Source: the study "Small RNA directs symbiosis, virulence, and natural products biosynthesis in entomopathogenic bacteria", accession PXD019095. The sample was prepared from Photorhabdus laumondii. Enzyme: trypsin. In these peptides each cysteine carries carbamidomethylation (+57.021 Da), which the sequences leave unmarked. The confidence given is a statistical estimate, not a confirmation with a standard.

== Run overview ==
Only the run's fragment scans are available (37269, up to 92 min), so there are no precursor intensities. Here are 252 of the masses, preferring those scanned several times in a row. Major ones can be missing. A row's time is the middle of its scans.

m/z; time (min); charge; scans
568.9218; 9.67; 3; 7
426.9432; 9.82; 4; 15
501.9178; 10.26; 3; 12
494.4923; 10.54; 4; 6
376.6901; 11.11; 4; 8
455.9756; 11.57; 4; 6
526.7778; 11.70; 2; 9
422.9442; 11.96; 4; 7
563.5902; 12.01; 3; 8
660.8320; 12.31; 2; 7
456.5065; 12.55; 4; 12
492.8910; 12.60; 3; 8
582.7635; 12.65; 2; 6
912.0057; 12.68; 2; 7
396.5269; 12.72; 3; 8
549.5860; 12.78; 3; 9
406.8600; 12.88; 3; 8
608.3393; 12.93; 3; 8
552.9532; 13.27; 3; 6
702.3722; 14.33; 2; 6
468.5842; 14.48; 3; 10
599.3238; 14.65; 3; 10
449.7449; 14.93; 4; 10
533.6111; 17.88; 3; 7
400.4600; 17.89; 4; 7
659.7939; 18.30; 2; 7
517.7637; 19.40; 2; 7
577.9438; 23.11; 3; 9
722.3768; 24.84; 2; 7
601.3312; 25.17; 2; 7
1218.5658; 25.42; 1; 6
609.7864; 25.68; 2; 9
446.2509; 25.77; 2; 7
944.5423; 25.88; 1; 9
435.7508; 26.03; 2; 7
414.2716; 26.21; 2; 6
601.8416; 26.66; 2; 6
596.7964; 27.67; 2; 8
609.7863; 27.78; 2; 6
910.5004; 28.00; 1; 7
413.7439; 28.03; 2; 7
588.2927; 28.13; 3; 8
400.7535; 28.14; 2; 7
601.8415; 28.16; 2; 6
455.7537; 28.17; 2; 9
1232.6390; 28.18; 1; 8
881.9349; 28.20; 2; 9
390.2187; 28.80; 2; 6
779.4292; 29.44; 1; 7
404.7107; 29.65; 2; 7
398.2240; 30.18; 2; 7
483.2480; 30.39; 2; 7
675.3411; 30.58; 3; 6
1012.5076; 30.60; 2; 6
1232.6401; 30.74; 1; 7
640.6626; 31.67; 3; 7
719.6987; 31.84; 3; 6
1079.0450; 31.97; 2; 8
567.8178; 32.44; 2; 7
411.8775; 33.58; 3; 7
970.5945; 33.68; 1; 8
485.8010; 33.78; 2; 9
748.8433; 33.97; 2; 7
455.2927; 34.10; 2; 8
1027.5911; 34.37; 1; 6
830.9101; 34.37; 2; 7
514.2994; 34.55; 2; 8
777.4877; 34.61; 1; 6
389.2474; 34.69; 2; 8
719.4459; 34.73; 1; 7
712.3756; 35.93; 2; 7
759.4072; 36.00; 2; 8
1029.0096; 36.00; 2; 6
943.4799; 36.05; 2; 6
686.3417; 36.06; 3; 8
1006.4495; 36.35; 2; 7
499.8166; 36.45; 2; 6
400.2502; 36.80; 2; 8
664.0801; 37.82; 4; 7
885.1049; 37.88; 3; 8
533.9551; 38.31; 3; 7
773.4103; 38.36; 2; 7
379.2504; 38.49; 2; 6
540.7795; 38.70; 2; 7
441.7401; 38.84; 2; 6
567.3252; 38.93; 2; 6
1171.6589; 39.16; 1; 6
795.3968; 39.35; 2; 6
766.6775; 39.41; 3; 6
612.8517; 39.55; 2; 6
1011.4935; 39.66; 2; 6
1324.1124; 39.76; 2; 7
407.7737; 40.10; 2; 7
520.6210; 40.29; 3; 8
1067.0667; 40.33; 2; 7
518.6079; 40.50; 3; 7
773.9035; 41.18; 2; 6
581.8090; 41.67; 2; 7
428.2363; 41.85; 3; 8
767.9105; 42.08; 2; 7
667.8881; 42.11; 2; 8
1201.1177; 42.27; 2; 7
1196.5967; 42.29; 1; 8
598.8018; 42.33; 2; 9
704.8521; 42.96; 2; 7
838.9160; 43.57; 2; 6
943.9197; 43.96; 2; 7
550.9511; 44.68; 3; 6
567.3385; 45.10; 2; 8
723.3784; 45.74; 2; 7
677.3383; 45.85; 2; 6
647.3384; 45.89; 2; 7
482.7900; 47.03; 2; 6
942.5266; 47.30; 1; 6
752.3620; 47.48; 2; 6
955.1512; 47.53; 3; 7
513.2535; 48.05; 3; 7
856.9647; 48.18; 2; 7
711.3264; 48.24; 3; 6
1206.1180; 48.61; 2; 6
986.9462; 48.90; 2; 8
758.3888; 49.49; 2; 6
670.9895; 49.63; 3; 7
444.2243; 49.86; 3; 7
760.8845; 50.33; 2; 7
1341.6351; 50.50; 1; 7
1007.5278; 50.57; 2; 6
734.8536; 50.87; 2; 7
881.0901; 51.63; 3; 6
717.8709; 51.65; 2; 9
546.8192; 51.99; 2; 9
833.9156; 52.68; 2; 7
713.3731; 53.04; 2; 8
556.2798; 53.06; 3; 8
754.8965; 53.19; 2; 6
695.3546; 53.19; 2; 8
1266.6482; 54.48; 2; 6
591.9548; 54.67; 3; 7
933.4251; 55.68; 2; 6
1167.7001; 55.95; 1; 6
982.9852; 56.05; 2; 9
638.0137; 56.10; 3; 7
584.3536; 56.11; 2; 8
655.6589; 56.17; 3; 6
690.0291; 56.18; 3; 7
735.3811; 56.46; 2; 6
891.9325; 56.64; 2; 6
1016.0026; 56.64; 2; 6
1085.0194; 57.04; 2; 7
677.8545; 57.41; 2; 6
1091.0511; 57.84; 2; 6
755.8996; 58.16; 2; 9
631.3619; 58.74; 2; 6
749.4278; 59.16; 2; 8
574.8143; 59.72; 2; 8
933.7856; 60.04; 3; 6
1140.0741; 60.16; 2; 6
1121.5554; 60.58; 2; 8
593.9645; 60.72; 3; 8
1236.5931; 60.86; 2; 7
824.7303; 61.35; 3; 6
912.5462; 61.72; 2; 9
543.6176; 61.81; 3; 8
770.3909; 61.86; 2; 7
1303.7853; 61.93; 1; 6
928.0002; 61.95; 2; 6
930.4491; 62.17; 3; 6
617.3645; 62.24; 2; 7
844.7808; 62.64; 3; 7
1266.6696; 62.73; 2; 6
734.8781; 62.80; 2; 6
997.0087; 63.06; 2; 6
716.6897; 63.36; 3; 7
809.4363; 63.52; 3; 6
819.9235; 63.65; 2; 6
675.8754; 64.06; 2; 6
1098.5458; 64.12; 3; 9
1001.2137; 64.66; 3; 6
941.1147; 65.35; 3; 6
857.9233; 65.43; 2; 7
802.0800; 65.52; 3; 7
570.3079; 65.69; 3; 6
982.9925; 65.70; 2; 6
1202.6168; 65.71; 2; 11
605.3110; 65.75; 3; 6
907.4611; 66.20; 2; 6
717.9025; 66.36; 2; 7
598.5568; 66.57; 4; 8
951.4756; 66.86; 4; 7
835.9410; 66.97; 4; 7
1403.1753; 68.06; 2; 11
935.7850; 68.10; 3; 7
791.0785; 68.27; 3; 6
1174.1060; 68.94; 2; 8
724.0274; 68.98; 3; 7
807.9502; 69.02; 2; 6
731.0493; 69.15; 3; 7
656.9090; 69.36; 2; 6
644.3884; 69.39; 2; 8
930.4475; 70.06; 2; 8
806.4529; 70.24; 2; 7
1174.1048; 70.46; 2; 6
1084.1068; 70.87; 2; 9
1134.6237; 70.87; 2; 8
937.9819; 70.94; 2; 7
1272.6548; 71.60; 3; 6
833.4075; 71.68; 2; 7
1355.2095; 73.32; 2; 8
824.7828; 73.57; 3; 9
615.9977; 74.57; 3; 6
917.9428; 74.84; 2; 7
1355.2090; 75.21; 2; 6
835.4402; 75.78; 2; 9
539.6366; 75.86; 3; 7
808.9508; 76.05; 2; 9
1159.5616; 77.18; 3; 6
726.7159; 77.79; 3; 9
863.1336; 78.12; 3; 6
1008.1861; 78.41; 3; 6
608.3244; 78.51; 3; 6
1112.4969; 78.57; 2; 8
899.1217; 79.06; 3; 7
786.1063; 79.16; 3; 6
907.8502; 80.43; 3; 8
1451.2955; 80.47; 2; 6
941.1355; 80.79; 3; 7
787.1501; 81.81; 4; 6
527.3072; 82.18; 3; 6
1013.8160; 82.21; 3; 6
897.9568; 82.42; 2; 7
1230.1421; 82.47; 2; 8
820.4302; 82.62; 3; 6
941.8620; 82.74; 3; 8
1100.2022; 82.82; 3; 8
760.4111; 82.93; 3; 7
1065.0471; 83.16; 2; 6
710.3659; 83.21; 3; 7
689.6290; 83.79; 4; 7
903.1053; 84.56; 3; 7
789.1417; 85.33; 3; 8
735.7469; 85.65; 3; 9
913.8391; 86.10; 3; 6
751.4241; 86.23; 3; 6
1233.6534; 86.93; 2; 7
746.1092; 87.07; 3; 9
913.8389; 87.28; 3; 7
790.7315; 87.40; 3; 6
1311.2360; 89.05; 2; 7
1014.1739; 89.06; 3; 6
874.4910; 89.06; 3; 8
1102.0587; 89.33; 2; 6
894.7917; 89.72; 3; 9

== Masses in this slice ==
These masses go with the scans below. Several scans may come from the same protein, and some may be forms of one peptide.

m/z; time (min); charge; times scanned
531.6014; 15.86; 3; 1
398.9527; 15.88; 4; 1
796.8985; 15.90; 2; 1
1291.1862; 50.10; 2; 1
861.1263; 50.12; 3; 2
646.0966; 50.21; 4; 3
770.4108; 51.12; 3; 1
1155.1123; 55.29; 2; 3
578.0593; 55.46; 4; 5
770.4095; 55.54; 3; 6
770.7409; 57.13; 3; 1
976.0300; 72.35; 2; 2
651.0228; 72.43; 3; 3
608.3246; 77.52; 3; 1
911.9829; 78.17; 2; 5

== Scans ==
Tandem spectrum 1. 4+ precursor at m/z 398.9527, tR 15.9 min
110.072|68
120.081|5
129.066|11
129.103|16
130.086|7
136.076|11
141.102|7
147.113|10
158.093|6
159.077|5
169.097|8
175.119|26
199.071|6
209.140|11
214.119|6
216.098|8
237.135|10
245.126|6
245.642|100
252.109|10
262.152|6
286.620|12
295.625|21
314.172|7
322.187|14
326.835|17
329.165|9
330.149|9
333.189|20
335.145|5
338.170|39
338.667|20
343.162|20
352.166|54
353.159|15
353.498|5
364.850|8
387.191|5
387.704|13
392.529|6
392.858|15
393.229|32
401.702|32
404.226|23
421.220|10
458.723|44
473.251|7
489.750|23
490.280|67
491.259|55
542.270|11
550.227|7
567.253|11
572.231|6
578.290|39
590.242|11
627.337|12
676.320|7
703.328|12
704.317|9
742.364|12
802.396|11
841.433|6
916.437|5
Interpretation: HGGHGGSIVNVSSAASR (almost certain, 99%)
Peaks accounted for: {"110.072": "imm. H", "491.259": "y(5)+", "352.166": "b(8)++", "458.723": "b(10)++", "578.290": "y(6)+", "401.702": "b(9)++", "175.119": "y(1)+", "404.226": "y(4)+", "295.625": "b(7)++", "333.189": "y(3)+", "343.162": "b(8)-H2O++", "286.620": "b(7)-H2O++", "703.328": "b(8)+", "802.396": "b(9)+", "590.242": "b(7)+", "252.109": "b(3)+", "473.251": "y(5)-H2O+", "262.152": "y(2)+", "245.126": "y(2)-NH3+", "572.231": "b(7)-H2O+", "158.093": "y(1)-NH3+", "214.119": "internal VN", "916.437": "b(10)+", "159.077": "internal SA"}

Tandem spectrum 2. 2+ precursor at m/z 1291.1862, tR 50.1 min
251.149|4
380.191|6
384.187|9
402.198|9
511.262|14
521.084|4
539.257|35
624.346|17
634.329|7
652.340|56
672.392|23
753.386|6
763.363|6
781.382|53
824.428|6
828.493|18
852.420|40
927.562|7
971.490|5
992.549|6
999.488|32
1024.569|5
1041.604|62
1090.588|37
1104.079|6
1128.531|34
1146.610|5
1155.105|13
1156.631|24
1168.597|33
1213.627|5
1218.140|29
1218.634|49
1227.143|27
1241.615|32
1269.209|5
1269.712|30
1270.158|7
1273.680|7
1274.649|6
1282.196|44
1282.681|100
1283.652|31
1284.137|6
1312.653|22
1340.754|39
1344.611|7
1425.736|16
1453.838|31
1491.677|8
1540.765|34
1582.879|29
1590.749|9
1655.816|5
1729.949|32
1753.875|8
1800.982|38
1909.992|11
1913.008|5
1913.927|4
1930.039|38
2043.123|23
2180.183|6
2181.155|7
Interpretation: SGKEHLEAFELALDNVRPTVEVK (almost certain, 99%)
Peaks accounted for: {"1282.681": "precursor-NH3++", "1041.604": "y(9)+", "652.340": "b(6)+", "781.382": "b(7)+", "1218.634": "b(22)++ isotope", "852.420": "b(8)+", "1340.754": "y(12)+", "1800.982": "y(16)+", "1930.039": "y(17)+", "1090.588": "y(19)++", "539.257": "b(5)+", "1128.531": "b(10)+", "1540.765": "b(14)+", "1168.597": "b(21)++", "999.488": "b(9)+", "1241.615": "b(11)+", "1729.949": "y(15)+", "1453.838": "y(13)+", "1269.712": "y(11)+", "1582.879": "y(14)+", "1218.140": "b(22)++", "1156.631": "y(10)+", "672.392": "y(6)+", "2043.123": "y(18)+", "1312.653": "b(12)+", "828.493": "y(7)+", "624.346": "a(6)+", "1425.736": "b(13)+", "511.262": "a(5)+", "1155.105": "y(20)++", "1909.992": "b(17)+", "402.198": "b(4)+", "384.187": "b(4)-H2O+", "1753.875": "b(16)+", "927.562": "y(8)+", "2181.155": "y(19)+ isotope", "634.329": "b(6)-H2O+", "753.386": "a(7)+", "380.191": "internal EHL", "824.428": "a(8)+", "1104.079": "b(20)++", "2180.183": "y(19)+", "971.490": "a(9)+", "1913.008": "y(17)-NH3+", "1213.627": "a(11)+", "1024.569": "y(9)-NH3+", "251.149": "internal HL"}

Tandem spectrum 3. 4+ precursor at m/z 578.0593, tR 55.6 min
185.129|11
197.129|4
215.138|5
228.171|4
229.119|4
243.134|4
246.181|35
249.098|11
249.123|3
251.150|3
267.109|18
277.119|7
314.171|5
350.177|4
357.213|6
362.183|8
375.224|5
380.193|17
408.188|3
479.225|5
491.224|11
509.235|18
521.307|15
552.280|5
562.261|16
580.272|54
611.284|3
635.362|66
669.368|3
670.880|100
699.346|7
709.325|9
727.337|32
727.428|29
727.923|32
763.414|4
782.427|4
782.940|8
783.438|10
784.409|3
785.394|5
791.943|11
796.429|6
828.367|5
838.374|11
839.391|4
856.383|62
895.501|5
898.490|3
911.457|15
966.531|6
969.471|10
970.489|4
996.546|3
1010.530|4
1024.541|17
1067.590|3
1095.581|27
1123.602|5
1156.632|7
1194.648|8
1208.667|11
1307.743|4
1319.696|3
Relative to scan 2, the neutral mass is about 272.15 Da lighter. Recurring here: scan 2's y(10)+. Moved by the same mass: scan 2's b(5)+ to 267.109 (b(2)+ here), b(6)+ to 380.193 (b(3)+ here), b(7)+ to 509.235 (b(4)+ here), b(8)+ to 580.272 (b(5)+ here), b(9)+ to 727.337 (b(6)+ here).
Interpretation: EHLEAFELALDNVRPTVEVK (almost certain, 99%)
Peaks accounted for: {"670.880": "y(12)++", "635.362": "y(11)++", "856.383": "b(7)+", "580.272": "b(5)+", "246.181": "y(2)+", "727.923": "y(13)++ isotope", "727.337": "b(6)+", "727.428": "y(13)++", "267.109": "b(2)+", "509.235": "b(4)+", "380.193": "b(3)+", "562.261": "b(5)-H2O+", "521.307": "y(9)++", "185.129": "internal LA", "791.943": "y(14)++", "249.098": "b(2)-H2O+", "491.224": "b(4)-H2O+", "838.374": "b(7)-H2O+", "969.471": "b(8)+", "783.438": "y(14)-H2O++ isotope", "709.325": "b(6)-H2O+", "782.940": "y(14)-H2O++", "362.183": "b(3)-H2O+", "699.346": "a(6)+", "1156.632": "y(10)+", "277.119": "internal FE", "357.213": "y(3)-H2O+", "215.138": "internal LE-CO", "314.171": "internal LEA", "375.224": "y(3)+", "552.280": "a(5)+", "243.134": "internal LE", "228.171": "y(2)-H2O+", "839.391": "b(7)-H2O+ isotope", "229.119": "internal LD", "970.489": "b(8)+ isotope", "249.123": "internal FE-CO", "251.150": "internal HL"}

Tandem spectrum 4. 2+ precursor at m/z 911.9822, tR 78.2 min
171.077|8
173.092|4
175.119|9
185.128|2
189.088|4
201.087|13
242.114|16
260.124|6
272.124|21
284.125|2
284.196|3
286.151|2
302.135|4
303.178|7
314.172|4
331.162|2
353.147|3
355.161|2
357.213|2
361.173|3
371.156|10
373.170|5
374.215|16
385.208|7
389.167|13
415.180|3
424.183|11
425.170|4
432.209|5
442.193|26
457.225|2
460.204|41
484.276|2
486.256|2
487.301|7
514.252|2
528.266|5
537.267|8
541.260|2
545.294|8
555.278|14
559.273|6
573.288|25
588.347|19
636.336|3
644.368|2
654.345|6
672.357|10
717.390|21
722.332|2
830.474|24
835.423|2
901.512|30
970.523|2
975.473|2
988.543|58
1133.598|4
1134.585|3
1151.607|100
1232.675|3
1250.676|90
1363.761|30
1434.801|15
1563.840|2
Interpretation: STAEAIVYSALETLAQR (almost certain, 99%)
Peaks accounted for: {"1151.607": "y(10)+", "1250.676": "y(11)+", "988.543": "y(9)+", "460.204": "b(5)+", "901.512": "y(8)+", "1363.761": "y(12)+", "442.193": "b(5)-H2O+", "573.288": "b(6)+", "830.474": "y(7)+", "272.124": "internal AEA", "717.390": "y(6)+", "588.347": "y(5)+", "374.215": "y(3)+", "242.114": "b(3)-H2O+", "1434.801": "y(13)+", "555.278": "b(6)-H2O+", "201.087": "internal AE", "389.167": "b(4)+", "371.156": "b(4)-H2O+", "672.357": "b(7)+", "175.119": "y(1)+", "171.077": "b(2)-H2O+", "545.294": "a(6)+", "487.301": "y(4)+", "385.208": "internal AEAI", "303.178": "y(2)+", "654.345": "b(7)-H2O+", "260.124": "b(3)+", "373.170": "internal TAEA", "432.209": "a(5)+", "1133.598": "y(10)-H2O+", "302.135": "internal TAE", "189.088": "b(2)+", "314.172": "internal EAI", "173.092": "internal TA", "1232.675": "y(11)-H2O+", "361.173": "a(4)+", "1134.585": "y(10)-NH3+", "284.196": "internal AIV", "1563.840": "y(14)+", "835.423": "b(8)+", "185.128": "internal AI", "970.523": "y(9)-H2O+", "644.368": "a(7)+", "975.473": "b(10)-H2O+", "286.151": "y(2)-NH3+", "284.125": "internal TAE-H2O"}

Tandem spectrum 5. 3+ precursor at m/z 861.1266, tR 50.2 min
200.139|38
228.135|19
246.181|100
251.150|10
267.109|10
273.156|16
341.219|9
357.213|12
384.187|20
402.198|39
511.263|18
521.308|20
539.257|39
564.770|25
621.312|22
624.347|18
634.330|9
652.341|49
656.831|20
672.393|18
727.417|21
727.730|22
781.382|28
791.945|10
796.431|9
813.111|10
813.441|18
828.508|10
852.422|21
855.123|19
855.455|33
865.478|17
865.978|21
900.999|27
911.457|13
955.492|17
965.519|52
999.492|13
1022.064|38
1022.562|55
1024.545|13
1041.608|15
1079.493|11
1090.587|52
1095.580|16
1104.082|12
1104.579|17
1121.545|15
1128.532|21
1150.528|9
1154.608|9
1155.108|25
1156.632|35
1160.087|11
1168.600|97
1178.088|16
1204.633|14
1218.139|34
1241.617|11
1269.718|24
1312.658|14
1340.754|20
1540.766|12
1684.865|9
The same neutral mass as scan 2, in a different charge state and at about the same time. Recurring here: that scan's b(22)++, y(6)+, y(9)+, y(10)+, y(11)+, y(12)+, y(19)++ and y(20)++.
Interpretation: SGKEHLEAFELALDNVRPTVEVK (almost certain, 99%)
Peaks accounted for: {"246.181": "y(2)+", "1168.600": "b(21)++", "1022.562": "y(18)++ isotope", "965.519": "y(17)++", "1090.587": "y(19)++", "652.341": "b(6)+", "539.257": "b(5)+", "402.198": "b(4)+", "1022.064": "y(18)++", "1156.632": "y(10)+", "1218.139": "b(22)++", "855.455": "precursor-NH3+++", "781.382": "b(7)+", "900.999": "y(16)++", "564.770": "b(10)++", "1155.108": "y(20)++", "1269.718": "y(11)+", "621.312": "b(11)++", "727.417": "y(13)++", "1128.532": "b(10)+", "852.422": "b(8)+", "865.978": "y(15)++ isotope", "656.831": "b(12)++", "384.187": "b(4)-H2O+", "521.308": "y(9)++", "1340.754": "y(12)+", "855.123": "precursor-H2O+++", "813.441": "y(21)+++ isotope", "624.347": "a(6)+", "511.263": "a(5)+", "672.393": "y(6)+", "1104.579": "b(20)++ isotope", "865.478": "y(15)++", "955.492": "b(17)++", "273.156": "b(3)+", "1041.608": "y(9)+", "1312.658": "b(12)+", "999.492": "b(9)+", "1540.766": "b(14)+", "357.213": "y(3)-H2O+", "1104.082": "b(20)++", "1160.087": "b(21)-NH3++", "1241.617": "b(11)+", "267.109": "internal EH", "813.111": "y(21)+++", "791.945": "y(14)++", "251.150": "internal HL", "634.330": "b(6)-H2O+"}

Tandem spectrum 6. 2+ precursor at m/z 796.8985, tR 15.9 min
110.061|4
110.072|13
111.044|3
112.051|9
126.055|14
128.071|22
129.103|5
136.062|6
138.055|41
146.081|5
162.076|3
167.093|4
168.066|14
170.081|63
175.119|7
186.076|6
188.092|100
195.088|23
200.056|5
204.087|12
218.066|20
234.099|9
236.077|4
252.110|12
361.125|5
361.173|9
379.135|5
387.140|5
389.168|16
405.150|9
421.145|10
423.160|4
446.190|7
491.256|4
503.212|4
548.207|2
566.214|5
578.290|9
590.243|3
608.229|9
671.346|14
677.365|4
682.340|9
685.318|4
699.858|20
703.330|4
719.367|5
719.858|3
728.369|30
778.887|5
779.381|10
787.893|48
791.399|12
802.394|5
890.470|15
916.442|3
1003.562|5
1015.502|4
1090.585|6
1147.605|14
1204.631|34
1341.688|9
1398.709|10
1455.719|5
The same neutral mass as scan 1, at another charge and at about the same time. Shared peaks include scan 1's b(3)+, b(7)+, b(8)+, b(9)+, b(10)+, y(1)+, y(5)+ and y(6)+.
Interpretation: HGGHGGSIVNVSSAASR (almost certain, 99%)
Peaks accounted for: {"787.893": "precursor-H2O++", "1204.631": "y(13)+", "728.369": "y(16)++", "195.088": "b(2)+", "699.858": "y(15)++", "389.168": "b(4)+", "890.470": "y(9)+", "1147.605": "y(12)+", "671.346": "y(14)++", "110.072": "imm. H", "791.399": "y(8)+", "252.110": "b(3)+", "1398.709": "y(15)+", "234.099": "b(3)-H2O+", "361.173": "a(4)+", "1341.688": "y(14)+", "578.290": "y(6)+", "446.190": "b(5)+", "175.119": "y(1)+", "1090.585": "y(11)+", "719.367": "y(16)-H2O++", "1455.719": "y(16)+", "802.394": "b(9)+", "1003.562": "y(10)+", "703.330": "b(8)+", "503.212": "b(6)+", "685.318": "b(8)-H2O+", "1015.502": "b(11)+", "491.256": "y(5)+", "167.093": "a(2)+", "719.858": "y(16)-NH3++", "590.243": "b(7)+", "916.442": "b(10)+"}

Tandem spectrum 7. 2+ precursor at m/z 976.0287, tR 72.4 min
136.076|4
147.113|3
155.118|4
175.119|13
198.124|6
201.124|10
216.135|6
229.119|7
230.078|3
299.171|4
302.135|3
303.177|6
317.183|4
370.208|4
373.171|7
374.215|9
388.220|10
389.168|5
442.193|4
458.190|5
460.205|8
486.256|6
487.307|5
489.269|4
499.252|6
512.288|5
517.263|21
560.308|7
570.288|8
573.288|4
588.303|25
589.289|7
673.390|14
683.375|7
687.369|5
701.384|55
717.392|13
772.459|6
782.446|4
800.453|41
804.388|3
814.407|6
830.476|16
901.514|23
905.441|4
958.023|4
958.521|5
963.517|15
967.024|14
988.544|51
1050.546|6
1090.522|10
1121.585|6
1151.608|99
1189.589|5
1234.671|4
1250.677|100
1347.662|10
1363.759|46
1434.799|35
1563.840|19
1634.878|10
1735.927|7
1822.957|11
Compared with scan 4, the neutral mass is about 128.09 Da heavier. The peaks in common include scan 4's y(6)+, y(7)+, y(8)+, y(9)+, y(10)+, y(11)+, y(13)+ and y(14)+. Moved by the same mass: scan 4's b(2)+ to 317.183 (b(3)+ here), b(3)+ to 388.220 (b(4)+ here), b(4)+ to 517.263 (b(5)+ here), b(5)+ to 588.303 (b(6)+ here), b(6)+ to 701.384 (b(7)+ here).
Interpretation: KSTAEAIVYSALETLAQR (almost certain, 99%)
Peaks accounted for: {"1250.677": "y(11)+", "1151.608": "y(10)+", "701.384": "b(7)+", "988.544": "y(9)+", "800.453": "b(8)+", "1434.799": "y(13)+", "588.303": "b(6)+", "901.514": "y(8)+", "517.263": "b(5)+", "1563.840": "y(14)+", "830.476": "y(7)+", "963.517": "b(9)+", "967.024": "precursor-H2O++", "673.390": "a(7)+", "717.392": "y(6)+", "175.119": "y(1)+", "1822.957": "y(17)+", "1634.878": "y(15)+", "388.220": "b(4)+", "374.215": "y(3)+", "570.288": "b(6)-H2O+", "373.171": "internal TAEA", "560.308": "a(6)+", "1735.927": "y(16)+", "683.375": "b(7)-H2O+", "499.252": "b(5)-H2O+", "1050.546": "b(10)+", "216.135": "b(2)+", "772.459": "a(8)+", "1121.585": "b(11)+", "198.124": "b(2)-H2O+", "303.177": "y(2)+", "389.168": "internal STAE", "1234.671": "b(12)+", "370.208": "b(4)-H2O+", "136.076": "imm. Y", "317.183": "b(3)+", "489.269": "a(5)+", "299.171": "b(3)-H2O+", "302.135": "internal TAE"}

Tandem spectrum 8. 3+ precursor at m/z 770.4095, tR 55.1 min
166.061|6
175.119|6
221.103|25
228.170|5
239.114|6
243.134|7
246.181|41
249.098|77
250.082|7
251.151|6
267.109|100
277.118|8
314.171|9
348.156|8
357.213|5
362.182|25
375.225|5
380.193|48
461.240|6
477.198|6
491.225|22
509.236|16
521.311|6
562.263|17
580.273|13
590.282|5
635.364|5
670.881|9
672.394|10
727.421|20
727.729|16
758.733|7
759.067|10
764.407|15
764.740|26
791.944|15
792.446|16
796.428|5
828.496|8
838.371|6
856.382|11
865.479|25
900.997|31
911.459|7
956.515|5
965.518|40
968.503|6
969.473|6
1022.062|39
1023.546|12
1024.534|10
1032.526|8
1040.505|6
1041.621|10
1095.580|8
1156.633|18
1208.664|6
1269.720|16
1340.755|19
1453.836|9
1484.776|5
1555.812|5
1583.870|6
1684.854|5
Same neutral mass as scan 3, at another charge. Recurring here: scan 3's y(2)+, y(3)+, y(9)++, y(10)+, y(11)++, y(12)++, y(13)++ and y(14)++.
Interpretation: EHLEAFELALDNVRPTVEVK (almost certain, 99%)
Peaks accounted for: {"267.109": "b(2)+", "249.098": "b(2)-H2O+", "380.193": "b(3)+", "246.181": "y(2)+", "965.518": "y(17)++", "1022.062": "y(18)++", "900.997": "y(16)++", "764.740": "precursor-NH3+++", "865.479": "y(15)++", "362.182": "b(3)-H2O+", "491.225": "b(4)-H2O+", "727.421": "y(13)++", "1340.755": "y(12)+", "1156.633": "y(10)+", "562.263": "b(5)-H2O+", "792.446": "y(14)++ isotope", "1269.720": "y(11)+", "509.236": "b(4)+", "764.407": "precursor-H2O+++", "791.944": "y(14)++", "580.273": "b(5)+", "856.382": "b(7)+", "672.394": "y(6)+", "670.881": "y(12)++", "1453.836": "y(13)+", "314.171": "internal LEA", "828.496": "y(7)+", "277.118": "internal FE", "348.156": "internal EAF", "1032.526": "b(18)++", "243.134": "internal LE", "239.114": "a(2)+", "838.371": "b(7)-H2O+", "521.311": "y(9)++", "461.240": "internal LEAF", "477.198": "internal EAFE", "969.473": "b(8)+", "1040.505": "b(9)+", "251.151": "internal HL", "375.225": "y(3)+", "635.364": "y(11)++", "956.515": "y(17)-H2O++", "228.170": "y(2)-H2O+", "357.213": "y(3)-H2O+"}

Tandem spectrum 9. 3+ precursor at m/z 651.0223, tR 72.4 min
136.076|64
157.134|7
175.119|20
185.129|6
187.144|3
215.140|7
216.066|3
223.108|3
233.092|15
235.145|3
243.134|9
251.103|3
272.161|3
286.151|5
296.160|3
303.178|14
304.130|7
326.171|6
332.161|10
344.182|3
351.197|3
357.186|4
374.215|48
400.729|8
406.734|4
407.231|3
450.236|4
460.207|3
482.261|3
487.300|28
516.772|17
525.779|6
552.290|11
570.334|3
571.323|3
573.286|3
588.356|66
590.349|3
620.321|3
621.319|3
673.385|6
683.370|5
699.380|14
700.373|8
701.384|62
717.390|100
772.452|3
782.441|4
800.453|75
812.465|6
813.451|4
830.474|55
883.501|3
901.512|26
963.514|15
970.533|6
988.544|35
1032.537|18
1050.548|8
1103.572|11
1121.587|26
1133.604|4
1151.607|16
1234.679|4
The same neutral mass as scan 7, in a different charge state and at about the same time. The peaks in common include scan 7's y(1)+, y(2)+, y(3)+, y(6)+, y(7)+, y(8)+, y(9)+ and y(10)+.
Interpretation: KSTAEAIVYSALETLAQR (almost certain, 99%)
Peaks accounted for: {"717.390": "y(6)+", "800.453": "b(8)+", "136.076": "imm. Y", "701.384": "b(7)+", "830.474": "y(7)+", "374.215": "y(3)+", "988.544": "y(9)+", "487.300": "y(4)+", "901.512": "y(8)+", "1121.587": "b(11)+", "175.119": "y(1)+", "1032.537": "b(10)-H2O+", "516.772": "b(10)-H2O++", "1151.607": "y(10)+", "233.092": "internal YS-H2O", "963.514": "b(9)+", "303.178": "y(2)+", "699.380": "y(6)-H2O+", "1103.572": "b(11)-H2O+", "552.290": "b(11)-H2O++", "243.134": "internal LE", "1050.548": "b(10)+", "400.729": "b(8)++", "700.373": "y(6)-H2O+ isotope", "215.140": "internal TL", "157.134": "internal AI-CO", "525.779": "b(10)++", "812.465": "y(7)-H2O+", "673.385": "y(12)-H2O++", "970.533": "y(9)-H2O+", "326.171": "internal LET-H2O", "185.129": "internal AI", "286.151": "y(2)-NH3+", "683.370": "b(7)-H2O+", "357.186": "y(3)-NH3+", "813.451": "y(7)-NH3+", "406.734": "y(7)-H2O++", "1234.679": "b(12)+", "1133.604": "y(10)-H2O+", "351.197": "b(7)++", "251.103": "internal YS", "571.323": "y(5)-NH3+", "223.108": "internal YS-CO", "772.452": "a(8)+", "344.182": "internal LET", "883.501": "y(8)-H2O+", "570.334": "y(5)-H2O+", "272.161": "internal SAL", "407.231": "y(7)-NH3++", "482.261": "b(9)++", "187.144": "internal TL-CO"}

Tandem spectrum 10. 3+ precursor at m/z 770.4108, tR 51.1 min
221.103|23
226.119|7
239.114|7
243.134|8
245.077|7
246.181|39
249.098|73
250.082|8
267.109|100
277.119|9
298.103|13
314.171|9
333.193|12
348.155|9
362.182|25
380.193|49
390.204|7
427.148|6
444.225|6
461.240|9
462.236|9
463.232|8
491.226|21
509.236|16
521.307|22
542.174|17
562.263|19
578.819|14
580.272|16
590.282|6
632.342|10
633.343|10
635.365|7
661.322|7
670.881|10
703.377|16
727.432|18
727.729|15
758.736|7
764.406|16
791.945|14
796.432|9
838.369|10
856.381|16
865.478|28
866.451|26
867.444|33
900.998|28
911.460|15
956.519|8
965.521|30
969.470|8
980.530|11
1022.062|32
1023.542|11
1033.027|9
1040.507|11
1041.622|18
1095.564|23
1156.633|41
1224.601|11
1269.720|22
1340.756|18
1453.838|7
The same neutral mass as scan 3, in a different charge state, but 5 min earlier. Recurring here: scan 3's b(7)+, b(8)+, y(2)+, y(9)++, y(10)+, y(11)++, y(12)++ and y(14)++.
Interpretation: EHLEAFELALDNVRPTVEVK (almost certain, 99%)
Peaks accounted for: {"267.109": "b(2)+", "249.098": "b(2)-H2O+", "380.193": "b(3)+", "1156.633": "y(10)+", "246.181": "y(2)+", "1022.062": "y(18)++", "965.521": "y(17)++", "900.998": "y(16)++", "865.478": "y(15)++", "362.182": "b(3)-H2O+", "1269.720": "y(11)+", "521.307": "y(9)++", "491.226": "b(4)-H2O+", "562.263": "b(5)-H2O+", "1340.756": "y(12)+", "509.236": "b(4)+", "856.381": "b(7)+", "580.272": "b(5)+", "764.406": "precursor-H2O+++", "578.819": "y(10)++", "791.945": "y(14)++", "1040.507": "b(9)+", "670.881": "y(12)++", "838.369": "b(7)-H2O+", "461.240": "internal LEAF", "314.171": "internal LEA", "348.155": "internal EAF", "277.119": "internal FE", "243.134": "internal LE", "969.470": "b(8)+", "956.519": "y(17)-H2O++", "239.114": "a(2)+", "1453.838": "y(13)+", "635.365": "y(11)++", "390.204": "internal FEL"}

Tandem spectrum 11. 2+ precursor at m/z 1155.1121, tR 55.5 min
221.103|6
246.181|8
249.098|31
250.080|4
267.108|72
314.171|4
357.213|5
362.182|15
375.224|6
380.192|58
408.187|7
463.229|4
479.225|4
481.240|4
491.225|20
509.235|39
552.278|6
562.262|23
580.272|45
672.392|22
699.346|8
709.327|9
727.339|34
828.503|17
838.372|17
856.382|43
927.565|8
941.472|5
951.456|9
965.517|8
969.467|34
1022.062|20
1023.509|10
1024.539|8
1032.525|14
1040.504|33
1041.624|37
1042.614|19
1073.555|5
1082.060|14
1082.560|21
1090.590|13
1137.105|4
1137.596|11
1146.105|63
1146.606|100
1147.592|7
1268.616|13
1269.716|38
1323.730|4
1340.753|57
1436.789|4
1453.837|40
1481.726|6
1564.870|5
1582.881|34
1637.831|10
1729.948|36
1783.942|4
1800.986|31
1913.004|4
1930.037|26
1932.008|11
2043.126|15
The same neutral mass as scan 10, in a different charge state, but 4 min later. Recurring here: that scan's b(8)+, b(9)+, y(2)+, y(11)+, y(12)+, y(13)+, y(17)++ and y(18)++.
Interpretation: EHLEAFELALDNVRPTVEVK (almost certain, 99%)
Peaks accounted for: {"1146.606": "precursor-NH3++", "267.108": "b(2)+", "1146.105": "precursor-H2O++", "380.192": "b(3)+", "1340.753": "y(12)+", "580.272": "b(5)+", "856.382": "b(7)+", "1453.837": "y(13)+", "509.235": "b(4)+", "1269.716": "y(11)+", "1729.948": "y(15)+", "1582.881": "y(14)+", "727.339": "b(6)+", "969.467": "b(8)+", "1040.504": "b(9)+", "249.098": "b(2)-H2O+", "1800.986": "y(16)+", "1930.037": "y(17)+", "562.262": "b(5)-H2O+", "672.392": "y(6)+", "1082.560": "b(19)++ isotope", "1022.062": "y(18)++", "491.225": "b(4)-H2O+", "838.372": "b(7)-H2O+", "362.182": "b(3)-H2O+", "2043.126": "y(18)+", "1032.525": "b(18)++", "1082.060": "b(19)++", "1268.616": "b(11)+", "1090.590": "y(19)++", "1023.509": "b(18)-H2O++", "1637.831": "b(14)+", "951.456": "b(8)-H2O+", "709.327": "b(6)-H2O+", "246.181": "y(2)+", "965.517": "y(17)++", "699.346": "a(6)+", "927.565": "y(8)+", "375.224": "y(3)+", "1481.726": "b(13)+", "552.278": "a(5)+", "941.472": "a(8)+", "1564.870": "y(14)-H2O+", "357.213": "y(3)-H2O+", "314.171": "internal LEA", "481.240": "a(4)+", "1323.730": "y(12)-NH3+", "1913.004": "y(17)-NH3+"}

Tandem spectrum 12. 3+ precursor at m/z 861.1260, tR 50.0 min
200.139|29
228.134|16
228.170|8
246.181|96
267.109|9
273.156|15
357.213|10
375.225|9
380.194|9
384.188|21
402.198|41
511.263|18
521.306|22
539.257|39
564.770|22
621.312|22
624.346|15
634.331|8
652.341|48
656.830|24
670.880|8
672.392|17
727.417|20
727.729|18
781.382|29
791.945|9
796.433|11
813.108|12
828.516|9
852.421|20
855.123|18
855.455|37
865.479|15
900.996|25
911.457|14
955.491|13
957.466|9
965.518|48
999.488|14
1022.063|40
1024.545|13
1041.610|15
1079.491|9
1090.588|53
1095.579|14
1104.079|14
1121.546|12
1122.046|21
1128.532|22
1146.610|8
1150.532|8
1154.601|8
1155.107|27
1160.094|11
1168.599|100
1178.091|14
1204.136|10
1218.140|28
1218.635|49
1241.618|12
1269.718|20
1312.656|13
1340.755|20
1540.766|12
The same neutral mass as scan 2, at another charge and at about the same time. Recurring here: scan 2's b(21)++, b(22)++, y(6)+, y(9)+, y(11)+, y(12)+, y(19)++ and y(20)++.
Interpretation: SGKEHLEAFELALDNVRPTVEVK (almost certain, 99%)
Peaks accounted for: {"1168.599": "b(21)++", "246.181": "y(2)+", "1090.588": "y(19)++", "1218.635": "b(22)++ isotope", "652.341": "b(6)+", "965.518": "y(17)++", "402.198": "b(4)+", "1022.063": "y(18)++", "539.257": "b(5)+", "855.455": "precursor-NH3+++", "781.382": "b(7)+", "1218.140": "b(22)++", "1155.107": "y(20)++", "900.996": "y(16)++", "656.830": "b(12)++", "521.306": "y(9)++", "621.312": "b(11)++", "1128.532": "b(10)+", "564.770": "b(10)++", "384.188": "b(4)-H2O+", "1269.718": "y(11)+", "1340.755": "y(12)+", "852.421": "b(8)+", "727.417": "y(13)++", "511.263": "a(5)+", "855.123": "precursor-H2O+++", "672.392": "y(6)+", "273.156": "b(3)+", "624.346": "a(6)+", "865.479": "y(15)++", "1041.610": "y(9)+", "1104.079": "b(20)++", "999.488": "b(9)+", "955.491": "b(17)++", "1312.656": "b(12)+", "813.108": "y(21)+++", "1241.618": "b(11)+", "1540.766": "b(14)+", "1160.094": "b(21)-NH3++", "357.213": "y(3)-H2O+", "791.945": "y(14)++", "267.109": "internal EH", "380.194": "internal EHL", "375.225": "y(3)+", "228.170": "y(2)-H2O+", "670.880": "y(12)++", "634.331": "b(6)-H2O+"}

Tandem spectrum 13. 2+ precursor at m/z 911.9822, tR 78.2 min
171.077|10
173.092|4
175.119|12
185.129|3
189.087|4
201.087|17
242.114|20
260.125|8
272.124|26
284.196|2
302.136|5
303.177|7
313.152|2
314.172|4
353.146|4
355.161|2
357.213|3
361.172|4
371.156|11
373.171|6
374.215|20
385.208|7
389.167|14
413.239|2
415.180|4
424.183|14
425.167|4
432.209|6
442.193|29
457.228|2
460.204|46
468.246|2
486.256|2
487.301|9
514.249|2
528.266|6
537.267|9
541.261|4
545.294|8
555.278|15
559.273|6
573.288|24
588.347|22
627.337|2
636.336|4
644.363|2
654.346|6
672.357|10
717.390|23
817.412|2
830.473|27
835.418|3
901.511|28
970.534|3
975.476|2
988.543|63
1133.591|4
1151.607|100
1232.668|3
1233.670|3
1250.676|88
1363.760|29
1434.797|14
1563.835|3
The same precursor as scan 4 and at about the same time. The peaks in common include scan 4's y(7)+, y(8)+, y(9)+, y(10)+, y(11)+, y(12)+, y(13)+ and y(14)+.
Interpretation: STAEAIVYSALETLAQR (almost certain, 99%)
Peaks accounted for: {"1151.607": "y(10)+", "1250.676": "y(11)+", "988.543": "y(9)+", "460.204": "b(5)+", "1363.760": "y(12)+", "442.193": "b(5)-H2O+", "901.511": "y(8)+", "830.473": "y(7)+", "272.124": "internal AEA", "573.288": "b(6)+", "717.390": "y(6)+", "588.347": "y(5)+", "242.114": "b(3)-H2O+", "374.215": "y(3)+", "201.087": "internal AE", "555.278": "b(6)-H2O+", "389.167": "b(4)+", "1434.797": "y(13)+", "175.119": "y(1)+", "371.156": "b(4)-H2O+", "672.357": "b(7)+", "171.077": "b(2)-H2O+", "487.301": "y(4)+", "545.294": "a(6)+", "260.125": "b(3)+", "303.177": "y(2)+", "385.208": "internal AEAI", "654.346": "b(7)-H2O+", "432.209": "a(5)+", "373.171": "internal TAEA", "302.136": "internal TAE", "1133.591": "y(10)-H2O+", "189.087": "b(2)+", "314.172": "internal EAI", "173.092": "internal TA", "361.172": "a(4)+", "1563.835": "y(14)+", "1233.670": "y(11)-H2O+ isotope", "1232.668": "y(11)-H2O+", "835.418": "b(8)+", "970.534": "y(9)-H2O+", "185.129": "internal AI", "284.196": "internal AIV", "975.476": "b(10)-H2O+", "817.412": "b(8)-H2O+", "413.239": "internal EAIV", "644.363": "a(7)+"}

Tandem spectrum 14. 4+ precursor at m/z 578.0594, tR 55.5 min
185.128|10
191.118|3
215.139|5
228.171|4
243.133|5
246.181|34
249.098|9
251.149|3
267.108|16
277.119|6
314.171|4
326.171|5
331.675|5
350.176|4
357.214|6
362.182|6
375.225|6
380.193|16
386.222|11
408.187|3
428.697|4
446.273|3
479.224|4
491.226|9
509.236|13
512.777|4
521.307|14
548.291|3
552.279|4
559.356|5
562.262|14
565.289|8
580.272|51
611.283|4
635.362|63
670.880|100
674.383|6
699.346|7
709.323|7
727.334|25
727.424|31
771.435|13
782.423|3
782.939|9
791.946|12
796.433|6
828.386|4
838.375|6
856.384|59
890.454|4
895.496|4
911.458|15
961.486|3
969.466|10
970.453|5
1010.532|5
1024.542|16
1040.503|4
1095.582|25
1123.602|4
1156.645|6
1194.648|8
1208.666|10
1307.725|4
Same precursor as scan 3 and at about the same time. The peaks in common include scan 3's y(2)+, y(3)+, y(9)++, y(10)+, y(11)++, y(12)++, y(13)++ and y(14)++.
Interpretation: EHLEAFELALDNVRPTVEVK (almost certain, 99%)
Peaks accounted for: {"670.880": "y(12)++", "635.362": "y(11)++", "856.384": "b(7)+", "580.272": "b(5)+", "246.181": "y(2)+", "727.424": "y(13)++", "727.334": "b(6)+", "267.108": "b(2)+", "380.193": "b(3)+", "521.307": "y(9)++", "562.262": "b(5)-H2O+", "509.236": "b(4)+", "791.946": "y(14)++", "386.222": "y(10)+++", "185.128": "internal LA", "969.466": "b(8)+", "491.226": "b(4)-H2O+", "249.098": "b(2)-H2O+", "782.939": "y(14)-H2O++", "699.346": "a(6)+", "709.323": "b(6)-H2O+", "362.182": "b(3)-H2O+", "1156.645": "y(10)+", "357.214": "y(3)-H2O+", "838.375": "b(7)-H2O+", "375.225": "y(3)+", "277.119": "internal FE", "243.133": "internal LE", "215.139": "internal LE-CO", "828.386": "a(7)+", "428.697": "b(7)++", "314.171": "internal LEA", "552.279": "a(5)+", "228.171": "y(2)-H2O+", "1040.503": "b(9)+", "251.149": "internal HL"}

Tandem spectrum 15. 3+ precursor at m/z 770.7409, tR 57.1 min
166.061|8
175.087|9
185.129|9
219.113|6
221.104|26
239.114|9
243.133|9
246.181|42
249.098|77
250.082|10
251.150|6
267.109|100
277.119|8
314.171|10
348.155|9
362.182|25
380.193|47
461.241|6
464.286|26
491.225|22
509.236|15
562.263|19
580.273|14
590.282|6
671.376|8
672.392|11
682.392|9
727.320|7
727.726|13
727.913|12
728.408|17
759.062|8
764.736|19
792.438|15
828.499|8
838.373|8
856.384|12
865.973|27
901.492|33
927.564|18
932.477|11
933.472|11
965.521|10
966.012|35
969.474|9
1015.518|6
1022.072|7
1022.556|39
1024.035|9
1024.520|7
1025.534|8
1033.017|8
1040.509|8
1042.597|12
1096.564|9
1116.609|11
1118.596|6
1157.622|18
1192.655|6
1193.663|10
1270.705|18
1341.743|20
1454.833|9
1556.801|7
Against scan 10, the neutral mass is about 0.99 Da heavier. Shared peaks include scan 10's b(2)+, b(3)+, b(4)+, b(5)+, b(7)+, b(8)+, b(9)+ and y(2)+. Shifted by that mass, divided by the ion's charge: that scan's y(10)+ to 1157.622, y(11)+ to 1270.705, y(12)+ to 1341.743, y(12)++ to 671.376, y(13)+ to 1454.833.
Interpretation: EHLEAFELALDN(deam)VRPTVEVK (almost certain, 99%)
Peaks accounted for: {"267.109": "b(2)+", "249.098": "b(2)-H2O+", "380.193": "b(3)+", "246.181": "y(2)+", "1022.556": "y(18)++", "966.012": "y(17)++", "901.492": "y(16)++", "865.973": "y(15)++", "464.286": "y(8)++", "362.182": "b(3)-H2O+", "491.225": "b(4)-H2O+", "1341.743": "y(12)+", "764.736": "precursor-H2O+++", "562.263": "b(5)-H2O+", "927.564": "y(8)+", "1270.705": "y(11)+", "1157.622": "y(10)+", "728.408": "y(13)++ isotope", "509.236": "b(4)+", "792.438": "y(14)++", "580.273": "b(5)+", "727.726": "y(19)+++", "856.384": "b(7)+", "1042.597": "y(9)+", "727.913": "y(13)++", "672.392": "y(6)+", "314.171": "internal LEA", "969.474": "b(8)+", "243.133": "internal LE", "348.155": "internal EAF", "185.129": "internal LA", "1454.833": "y(13)+", "239.114": "a(2)+", "838.373": "b(7)-H2O+", "671.376": "y(12)++", "1033.017": "b(18)++", "277.119": "internal FE", "828.499": "y(7)+", "1040.509": "b(9)+", "251.150": "internal HL", "461.241": "internal LEAF", "219.113": "internal AF"}

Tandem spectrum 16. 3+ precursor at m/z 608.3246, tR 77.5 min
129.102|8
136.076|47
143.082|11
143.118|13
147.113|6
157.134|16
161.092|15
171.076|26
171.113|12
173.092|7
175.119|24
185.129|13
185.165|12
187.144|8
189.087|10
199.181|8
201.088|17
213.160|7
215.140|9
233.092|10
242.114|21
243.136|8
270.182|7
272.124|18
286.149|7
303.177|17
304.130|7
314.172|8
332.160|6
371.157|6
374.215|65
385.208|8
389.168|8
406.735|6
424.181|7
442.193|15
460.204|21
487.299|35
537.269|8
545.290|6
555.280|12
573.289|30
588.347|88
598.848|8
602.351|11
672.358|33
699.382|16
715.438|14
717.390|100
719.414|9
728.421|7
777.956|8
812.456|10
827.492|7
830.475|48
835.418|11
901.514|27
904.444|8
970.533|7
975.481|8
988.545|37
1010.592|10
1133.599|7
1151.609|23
Same neutral mass as scan 4, at another charge. The peaks in common include scan 4's y(3)+, y(4)+, y(5)+, y(6)+, y(7)+, y(8)+, y(9)+ and y(10)+.
Interpretation: STAEAIVYSALETLAQR (almost certain, 99%)
Peaks accounted for: {"717.390": "y(6)+", "588.347": "y(5)+", "374.215": "y(3)+", "830.475": "y(7)+", "136.076": "imm. Y", "988.545": "y(9)+", "487.299": "y(4)+", "672.358": "b(7)+", "573.289": "b(6)+", "901.514": "y(8)+", "171.076": "b(2)-H2O+", "175.119": "y(1)+", "1151.609": "y(10)+", "242.114": "b(3)-H2O+", "460.204": "b(5)+", "272.124": "internal AEA", "201.088": "internal AE", "303.177": "y(2)+", "699.382": "y(6)-H2O+", "157.134": "internal AI-CO", "442.193": "b(5)-H2O+", "161.092": "a(2)+", "185.129": "internal AI", "555.280": "b(6)-H2O+", "185.165": "internal IV-CO", "835.418": "b(8)+", "189.087": "b(2)+", "812.456": "y(7)-H2O+", "215.140": "internal TL", "389.168": "b(4)+", "243.136": "internal LE", "314.172": "internal EAI", "975.481": "b(10)-H2O+", "904.444": "b(9)-H2O+", "187.144": "internal TL-CO", "385.208": "internal AEAI", "1133.599": "y(10)-H2O+", "213.160": "internal IV", "970.533": "y(9)-H2O+", "286.149": "y(2)-NH3+", "173.092": "internal TA", "406.735": "y(7)-H2O++", "545.290": "a(6)+", "371.157": "b(4)-H2O+"}

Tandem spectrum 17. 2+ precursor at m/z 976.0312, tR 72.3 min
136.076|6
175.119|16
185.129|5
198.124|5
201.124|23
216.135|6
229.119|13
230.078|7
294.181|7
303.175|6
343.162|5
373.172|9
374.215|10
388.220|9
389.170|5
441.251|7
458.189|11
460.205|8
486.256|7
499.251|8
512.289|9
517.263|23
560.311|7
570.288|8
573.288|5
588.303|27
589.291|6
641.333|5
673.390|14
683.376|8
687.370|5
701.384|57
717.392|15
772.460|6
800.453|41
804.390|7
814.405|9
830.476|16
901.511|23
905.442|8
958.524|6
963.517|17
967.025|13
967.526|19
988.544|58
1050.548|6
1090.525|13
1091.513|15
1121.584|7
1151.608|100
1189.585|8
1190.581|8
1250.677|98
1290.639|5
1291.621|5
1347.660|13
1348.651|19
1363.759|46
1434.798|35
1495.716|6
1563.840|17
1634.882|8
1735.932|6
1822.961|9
Same neutral mass as scan 9, in a different charge state and at about the same time. Recurring here: that scan's y(1)+, y(2)+, y(3)+, y(6)+, y(7)+, y(8)+, y(9)+ and y(10)+.
Interpretation: KSTAEAIVYSALETLAQR (almost certain, 99%)
Peaks accounted for: {"1151.608": "y(10)+", "1250.677": "y(11)+", "988.544": "y(9)+", "701.384": "b(7)+", "800.453": "b(8)+", "1434.798": "y(13)+", "588.303": "b(6)+", "901.511": "y(8)+", "517.263": "b(5)+", "967.526": "precursor-NH3++", "1563.840": "y(14)+", "963.517": "b(9)+", "830.476": "y(7)+", "175.119": "y(1)+", "717.392": "y(6)+", "673.390": "a(7)+", "967.025": "precursor-H2O++", "374.215": "y(3)+", "388.220": "b(4)+", "1822.961": "y(17)+", "373.172": "internal TAEA", "1634.882": "y(15)+", "570.288": "b(6)-H2O+", "683.376": "b(7)-H2O+", "499.251": "b(5)-H2O+", "1121.584": "b(11)+", "560.311": "a(6)+", "1735.932": "y(16)+", "1050.548": "b(10)+", "303.175": "y(2)+", "772.460": "a(8)+", "216.135": "b(2)+", "136.076": "imm. Y", "198.124": "b(2)-H2O+", "389.170": "internal STAE", "185.129": "internal AI"}

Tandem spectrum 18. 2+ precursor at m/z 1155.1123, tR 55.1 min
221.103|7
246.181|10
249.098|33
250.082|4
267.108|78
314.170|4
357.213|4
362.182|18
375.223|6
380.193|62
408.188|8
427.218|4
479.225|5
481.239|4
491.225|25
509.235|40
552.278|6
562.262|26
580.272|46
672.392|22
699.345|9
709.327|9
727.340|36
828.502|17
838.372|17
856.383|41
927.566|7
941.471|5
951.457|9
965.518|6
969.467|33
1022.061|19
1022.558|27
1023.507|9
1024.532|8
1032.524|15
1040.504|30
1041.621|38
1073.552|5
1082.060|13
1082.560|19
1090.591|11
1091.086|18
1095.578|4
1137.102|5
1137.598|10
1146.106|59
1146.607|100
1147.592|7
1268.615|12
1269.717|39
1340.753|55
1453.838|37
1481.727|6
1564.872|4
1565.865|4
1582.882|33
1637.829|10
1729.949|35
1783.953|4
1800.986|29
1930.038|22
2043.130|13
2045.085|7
Same precursor as scan 11 and at about the same time. Recurring here: scan 11's y(14)+, y(15)+, y(16)+, y(17)+, y(17)++, y(18)+, y(18)++ and y(19)++.
Interpretation: EHLEAFELALDNVRPTVEVK (almost certain, 99%)
Peaks accounted for: {"1146.607": "precursor-NH3++", "267.108": "b(2)+", "380.193": "b(3)+", "1146.106": "precursor-H2O++", "1340.753": "y(12)+", "580.272": "b(5)+", "856.383": "b(7)+", "509.235": "b(4)+", "1269.717": "y(11)+", "1453.838": "y(13)+", "727.340": "b(6)+", "1729.949": "y(15)+", "969.467": "b(8)+", "249.098": "b(2)-H2O+", "1582.882": "y(14)+", "1040.504": "b(9)+", "1800.986": "y(16)+", "1022.558": "y(18)++ isotope", "562.262": "b(5)-H2O+", "491.225": "b(4)-H2O+", "1930.038": "y(17)+", "672.392": "y(6)+", "1082.560": "b(19)++ isotope", "1022.061": "y(18)++", "362.182": "b(3)-H2O+", "1091.086": "y(19)++ isotope", "828.502": "y(7)+", "838.372": "b(7)-H2O+", "1032.524": "b(18)++", "2043.130": "y(18)+", "1082.060": "b(19)++", "1268.615": "b(11)+", "1090.591": "y(19)++", "1637.829": "b(14)+", "246.181": "y(2)+", "699.345": "a(6)+", "951.457": "b(8)-H2O+", "709.327": "b(6)-H2O+", "927.566": "y(8)+", "552.278": "a(5)+", "965.518": "y(17)++", "1481.727": "b(13)+", "375.223": "y(3)+", "1073.552": "b(19)-NH3++", "941.471": "a(8)+", "481.239": "a(4)+", "357.213": "y(3)-H2O+", "1565.865": "y(14)-NH3+", "314.170": "internal LEA", "1783.953": "y(16)-NH3+", "1564.872": "y(14)-H2O+", "427.218": "internal PTVE"}

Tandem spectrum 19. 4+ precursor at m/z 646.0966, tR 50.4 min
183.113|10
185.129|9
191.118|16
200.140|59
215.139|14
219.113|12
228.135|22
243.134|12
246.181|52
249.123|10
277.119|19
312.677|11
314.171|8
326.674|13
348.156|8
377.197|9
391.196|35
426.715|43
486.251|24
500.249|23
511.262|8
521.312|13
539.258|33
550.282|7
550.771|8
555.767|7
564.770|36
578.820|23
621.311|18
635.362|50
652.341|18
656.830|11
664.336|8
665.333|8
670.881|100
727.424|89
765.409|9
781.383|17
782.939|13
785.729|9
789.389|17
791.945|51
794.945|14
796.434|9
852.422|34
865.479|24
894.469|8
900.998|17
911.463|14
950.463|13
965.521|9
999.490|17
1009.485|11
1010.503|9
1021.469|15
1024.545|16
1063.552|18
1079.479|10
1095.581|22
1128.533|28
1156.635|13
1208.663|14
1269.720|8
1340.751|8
Same neutral mass as scan 2, at another charge and at about the same time. Shared peaks include scan 2's b(6)+, b(7)+, b(8)+, b(9)+, b(10)+, y(10)+, y(11)+ and y(12)+.
Interpretation: SGKEHLEAFELALDNVRPTVEVK (almost certain, 99%)
Peaks accounted for: {"670.881": "y(12)++", "727.424": "y(13)++", "246.181": "y(2)+", "791.945": "y(14)++", "635.362": "y(11)++", "426.715": "b(8)++", "564.770": "b(10)++", "391.196": "b(7)++", "852.422": "b(8)+", "539.258": "b(5)+", "1128.533": "b(10)+", "865.479": "y(15)++", "578.820": "y(10)++", "500.249": "b(9)++", "277.119": "internal FE", "652.341": "b(6)+", "621.311": "b(11)++", "781.383": "b(7)+", "900.998": "y(16)++", "999.490": "b(9)+", "191.118": "internal AF-CO", "215.139": "internal LE-CO", "521.312": "y(9)++", "326.674": "b(6)++", "1156.635": "y(10)+", "782.939": "y(14)-H2O++", "219.113": "internal AF", "243.134": "internal LE", "656.830": "b(12)++", "249.123": "internal FE-CO", "185.129": "internal LA", "965.521": "y(17)++", "1340.751": "y(12)+", "348.156": "internal EAF", "314.171": "internal LEA", "511.262": "a(5)+", "1269.720": "y(11)+", "555.767": "b(10)-H2O++"}

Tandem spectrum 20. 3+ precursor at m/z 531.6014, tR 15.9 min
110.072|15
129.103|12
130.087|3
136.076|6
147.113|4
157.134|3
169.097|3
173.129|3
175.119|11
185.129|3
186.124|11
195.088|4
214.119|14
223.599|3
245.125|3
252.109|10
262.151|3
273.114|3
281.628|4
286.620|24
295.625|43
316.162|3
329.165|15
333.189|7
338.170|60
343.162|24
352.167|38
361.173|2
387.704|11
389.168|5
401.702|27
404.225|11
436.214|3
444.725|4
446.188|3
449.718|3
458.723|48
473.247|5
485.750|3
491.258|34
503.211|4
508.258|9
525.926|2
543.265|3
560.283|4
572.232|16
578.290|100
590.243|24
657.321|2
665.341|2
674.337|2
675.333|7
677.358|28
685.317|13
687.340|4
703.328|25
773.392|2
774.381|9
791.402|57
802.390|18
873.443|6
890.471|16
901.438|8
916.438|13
The same neutral mass as scan 6, at another charge and at about the same time. The peaks in common include that scan's b(8)+, b(9)+, b(10)+, y(1)+, y(5)+, y(6)+, y(8)+ and y(9)+.
Interpretation: HGGHGGSIVNVSSAASR (almost certain, 99%)
Peaks accounted for: {"578.290": "y(6)+", "791.402": "y(8)+", "458.723": "b(10)++", "295.625": "b(7)++", "352.167": "b(8)++", "491.258": "y(5)+", "677.358": "y(7)+", "401.702": "b(9)++", "703.328": "b(8)+", "286.620": "b(7)-H2O++", "590.243": "b(7)+", "343.162": "b(8)-H2O++", "802.390": "b(9)+", "890.471": "y(9)+", "572.232": "b(7)-H2O+", "110.072": "imm. H", "214.119": "internal VN", "916.438": "b(10)+", "685.317": "b(8)-H2O+", "404.225": "y(4)+", "175.119": "y(1)+", "186.124": "internal VN-CO", "252.109": "b(3)+", "774.381": "y(8)-NH3+", "508.258": "b(11)++", "333.189": "y(3)+", "675.333": "a(8)+", "873.443": "y(9)-NH3+", "389.168": "b(4)+", "473.247": "y(5)-H2O+", "195.088": "b(2)+", "503.211": "b(6)+", "560.283": "y(6)-H2O+", "223.599": "b(5)++", "245.125": "y(2)-NH3+", "316.162": "y(3)-NH3+", "449.718": "b(10)-H2O++", "543.265": "b(12)-NH3++", "446.188": "b(5)+", "262.151": "y(2)+", "657.321": "b(15)-H2O++", "773.392": "y(8)-H2O+", "525.926": "precursor-NH3+++", "361.173": "a(4)+"}

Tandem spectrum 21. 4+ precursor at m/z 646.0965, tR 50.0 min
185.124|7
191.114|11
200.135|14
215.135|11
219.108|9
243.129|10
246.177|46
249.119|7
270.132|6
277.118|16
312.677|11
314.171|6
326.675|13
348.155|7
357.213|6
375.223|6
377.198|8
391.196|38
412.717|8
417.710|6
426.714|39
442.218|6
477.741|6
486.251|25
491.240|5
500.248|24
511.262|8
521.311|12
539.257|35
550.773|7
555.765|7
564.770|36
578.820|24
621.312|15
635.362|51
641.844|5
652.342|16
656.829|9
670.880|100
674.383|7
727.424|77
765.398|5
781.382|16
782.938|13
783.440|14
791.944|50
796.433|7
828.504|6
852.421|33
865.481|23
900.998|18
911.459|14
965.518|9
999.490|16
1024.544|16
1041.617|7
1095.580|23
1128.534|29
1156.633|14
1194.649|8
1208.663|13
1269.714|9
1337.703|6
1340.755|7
The same precursor as scan 19 and at about the same time. Shared peaks include scan 19's y(11)++, y(12)+, y(12)++, y(13)++, y(14)++, y(15)++, y(16)++ and y(17)++.
Interpretation: SGKEHLEAFELALDNVRPTVEVK (almost certain, 99%)
Peaks accounted for: {"670.880": "y(12)++", "727.424": "y(13)++", "635.362": "y(11)++", "791.944": "y(14)++", "426.714": "b(8)++", "391.196": "b(7)++", "564.770": "b(10)++", "539.257": "b(5)+", "852.421": "b(8)+", "1128.534": "b(10)+", "500.248": "b(9)++", "578.820": "y(10)++", "865.481": "y(15)++", "900.998": "y(16)++", "652.342": "b(6)+", "999.490": "b(9)+", "781.382": "b(7)+", "277.118": "internal FE", "621.312": "b(11)++", "783.440": "y(14)-H2O++ isotope", "1156.633": "y(10)+", "782.938": "y(14)-H2O++", "326.675": "b(6)++", "521.311": "y(9)++", "191.114": "internal AF-CO", "215.135": "internal LE-CO", "243.129": "internal LE", "1269.714": "y(11)+", "219.108": "internal AF", "656.829": "b(12)++", "965.518": "y(17)++", "511.262": "a(5)+", "185.124": "internal LA", "1340.755": "y(12)+", "249.119": "internal FE-CO", "348.155": "internal EAF", "555.765": "b(10)-H2O++", "314.171": "internal LEA", "357.213": "y(3)-H2O+", "417.710": "b(8)-H2O++", "270.132": "b(5)++", "375.223": "y(3)+", "491.240": "b(9)-H2O++", "641.844": "precursor-NH3++++"}

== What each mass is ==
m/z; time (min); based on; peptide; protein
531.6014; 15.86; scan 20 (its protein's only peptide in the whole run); HGGHGGSIVNVSSAASR; SDR family oxidoreductase (A0A6L9JII3) (rests on one peptide)
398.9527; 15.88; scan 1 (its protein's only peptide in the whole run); HGGHGGSIVNVSSAASR; SDR family oxidoreductase (A0A6L9JII3) (rests on one peptide)
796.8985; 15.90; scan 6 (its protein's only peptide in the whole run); HGGHGGSIVNVSSAASR; SDR family oxidoreductase (A0A6L9JII3) (rests on one peptide)
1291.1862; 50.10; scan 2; SGKEHLEAFELALDNVRPTVEVK; rpsG
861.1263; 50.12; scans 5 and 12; SGKEHLEAFELALDNVRPTVEVK; rpsG
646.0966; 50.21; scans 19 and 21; SGKEHLEAFELALDNVRPTVEVK; rpsG
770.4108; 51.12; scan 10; EHLEAFELALDNVRPTVEVK; rpsG
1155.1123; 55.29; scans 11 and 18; EHLEAFELALDNVRPTVEVK; rpsG
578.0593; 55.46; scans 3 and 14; EHLEAFELALDNVRPTVEVK; rpsG
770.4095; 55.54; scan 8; EHLEAFELALDNVRPTVEVK; rpsG
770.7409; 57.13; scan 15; EHLEAFELALDN(deam)VRPTVEVK; rpsG
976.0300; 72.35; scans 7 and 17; KSTAEAIVYSALETLAQR; rpsG
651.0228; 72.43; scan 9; KSTAEAIVYSALETLAQR; rpsG
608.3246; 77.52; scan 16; STAEAIVYSALETLAQR; rpsG
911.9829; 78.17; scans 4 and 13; STAEAIVYSALETLAQR; rpsG

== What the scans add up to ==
- Scans 2, 3, 4, 5, 7, 8, 9, 10, 11, 12, 13, 14, 15, 16, 17, 18, 19 and 21: 4 peptides of Small ribosomal subunit protein uS7 (rpsG, Q7N9B3). These scans cover residues 36-76 of its 156 residues.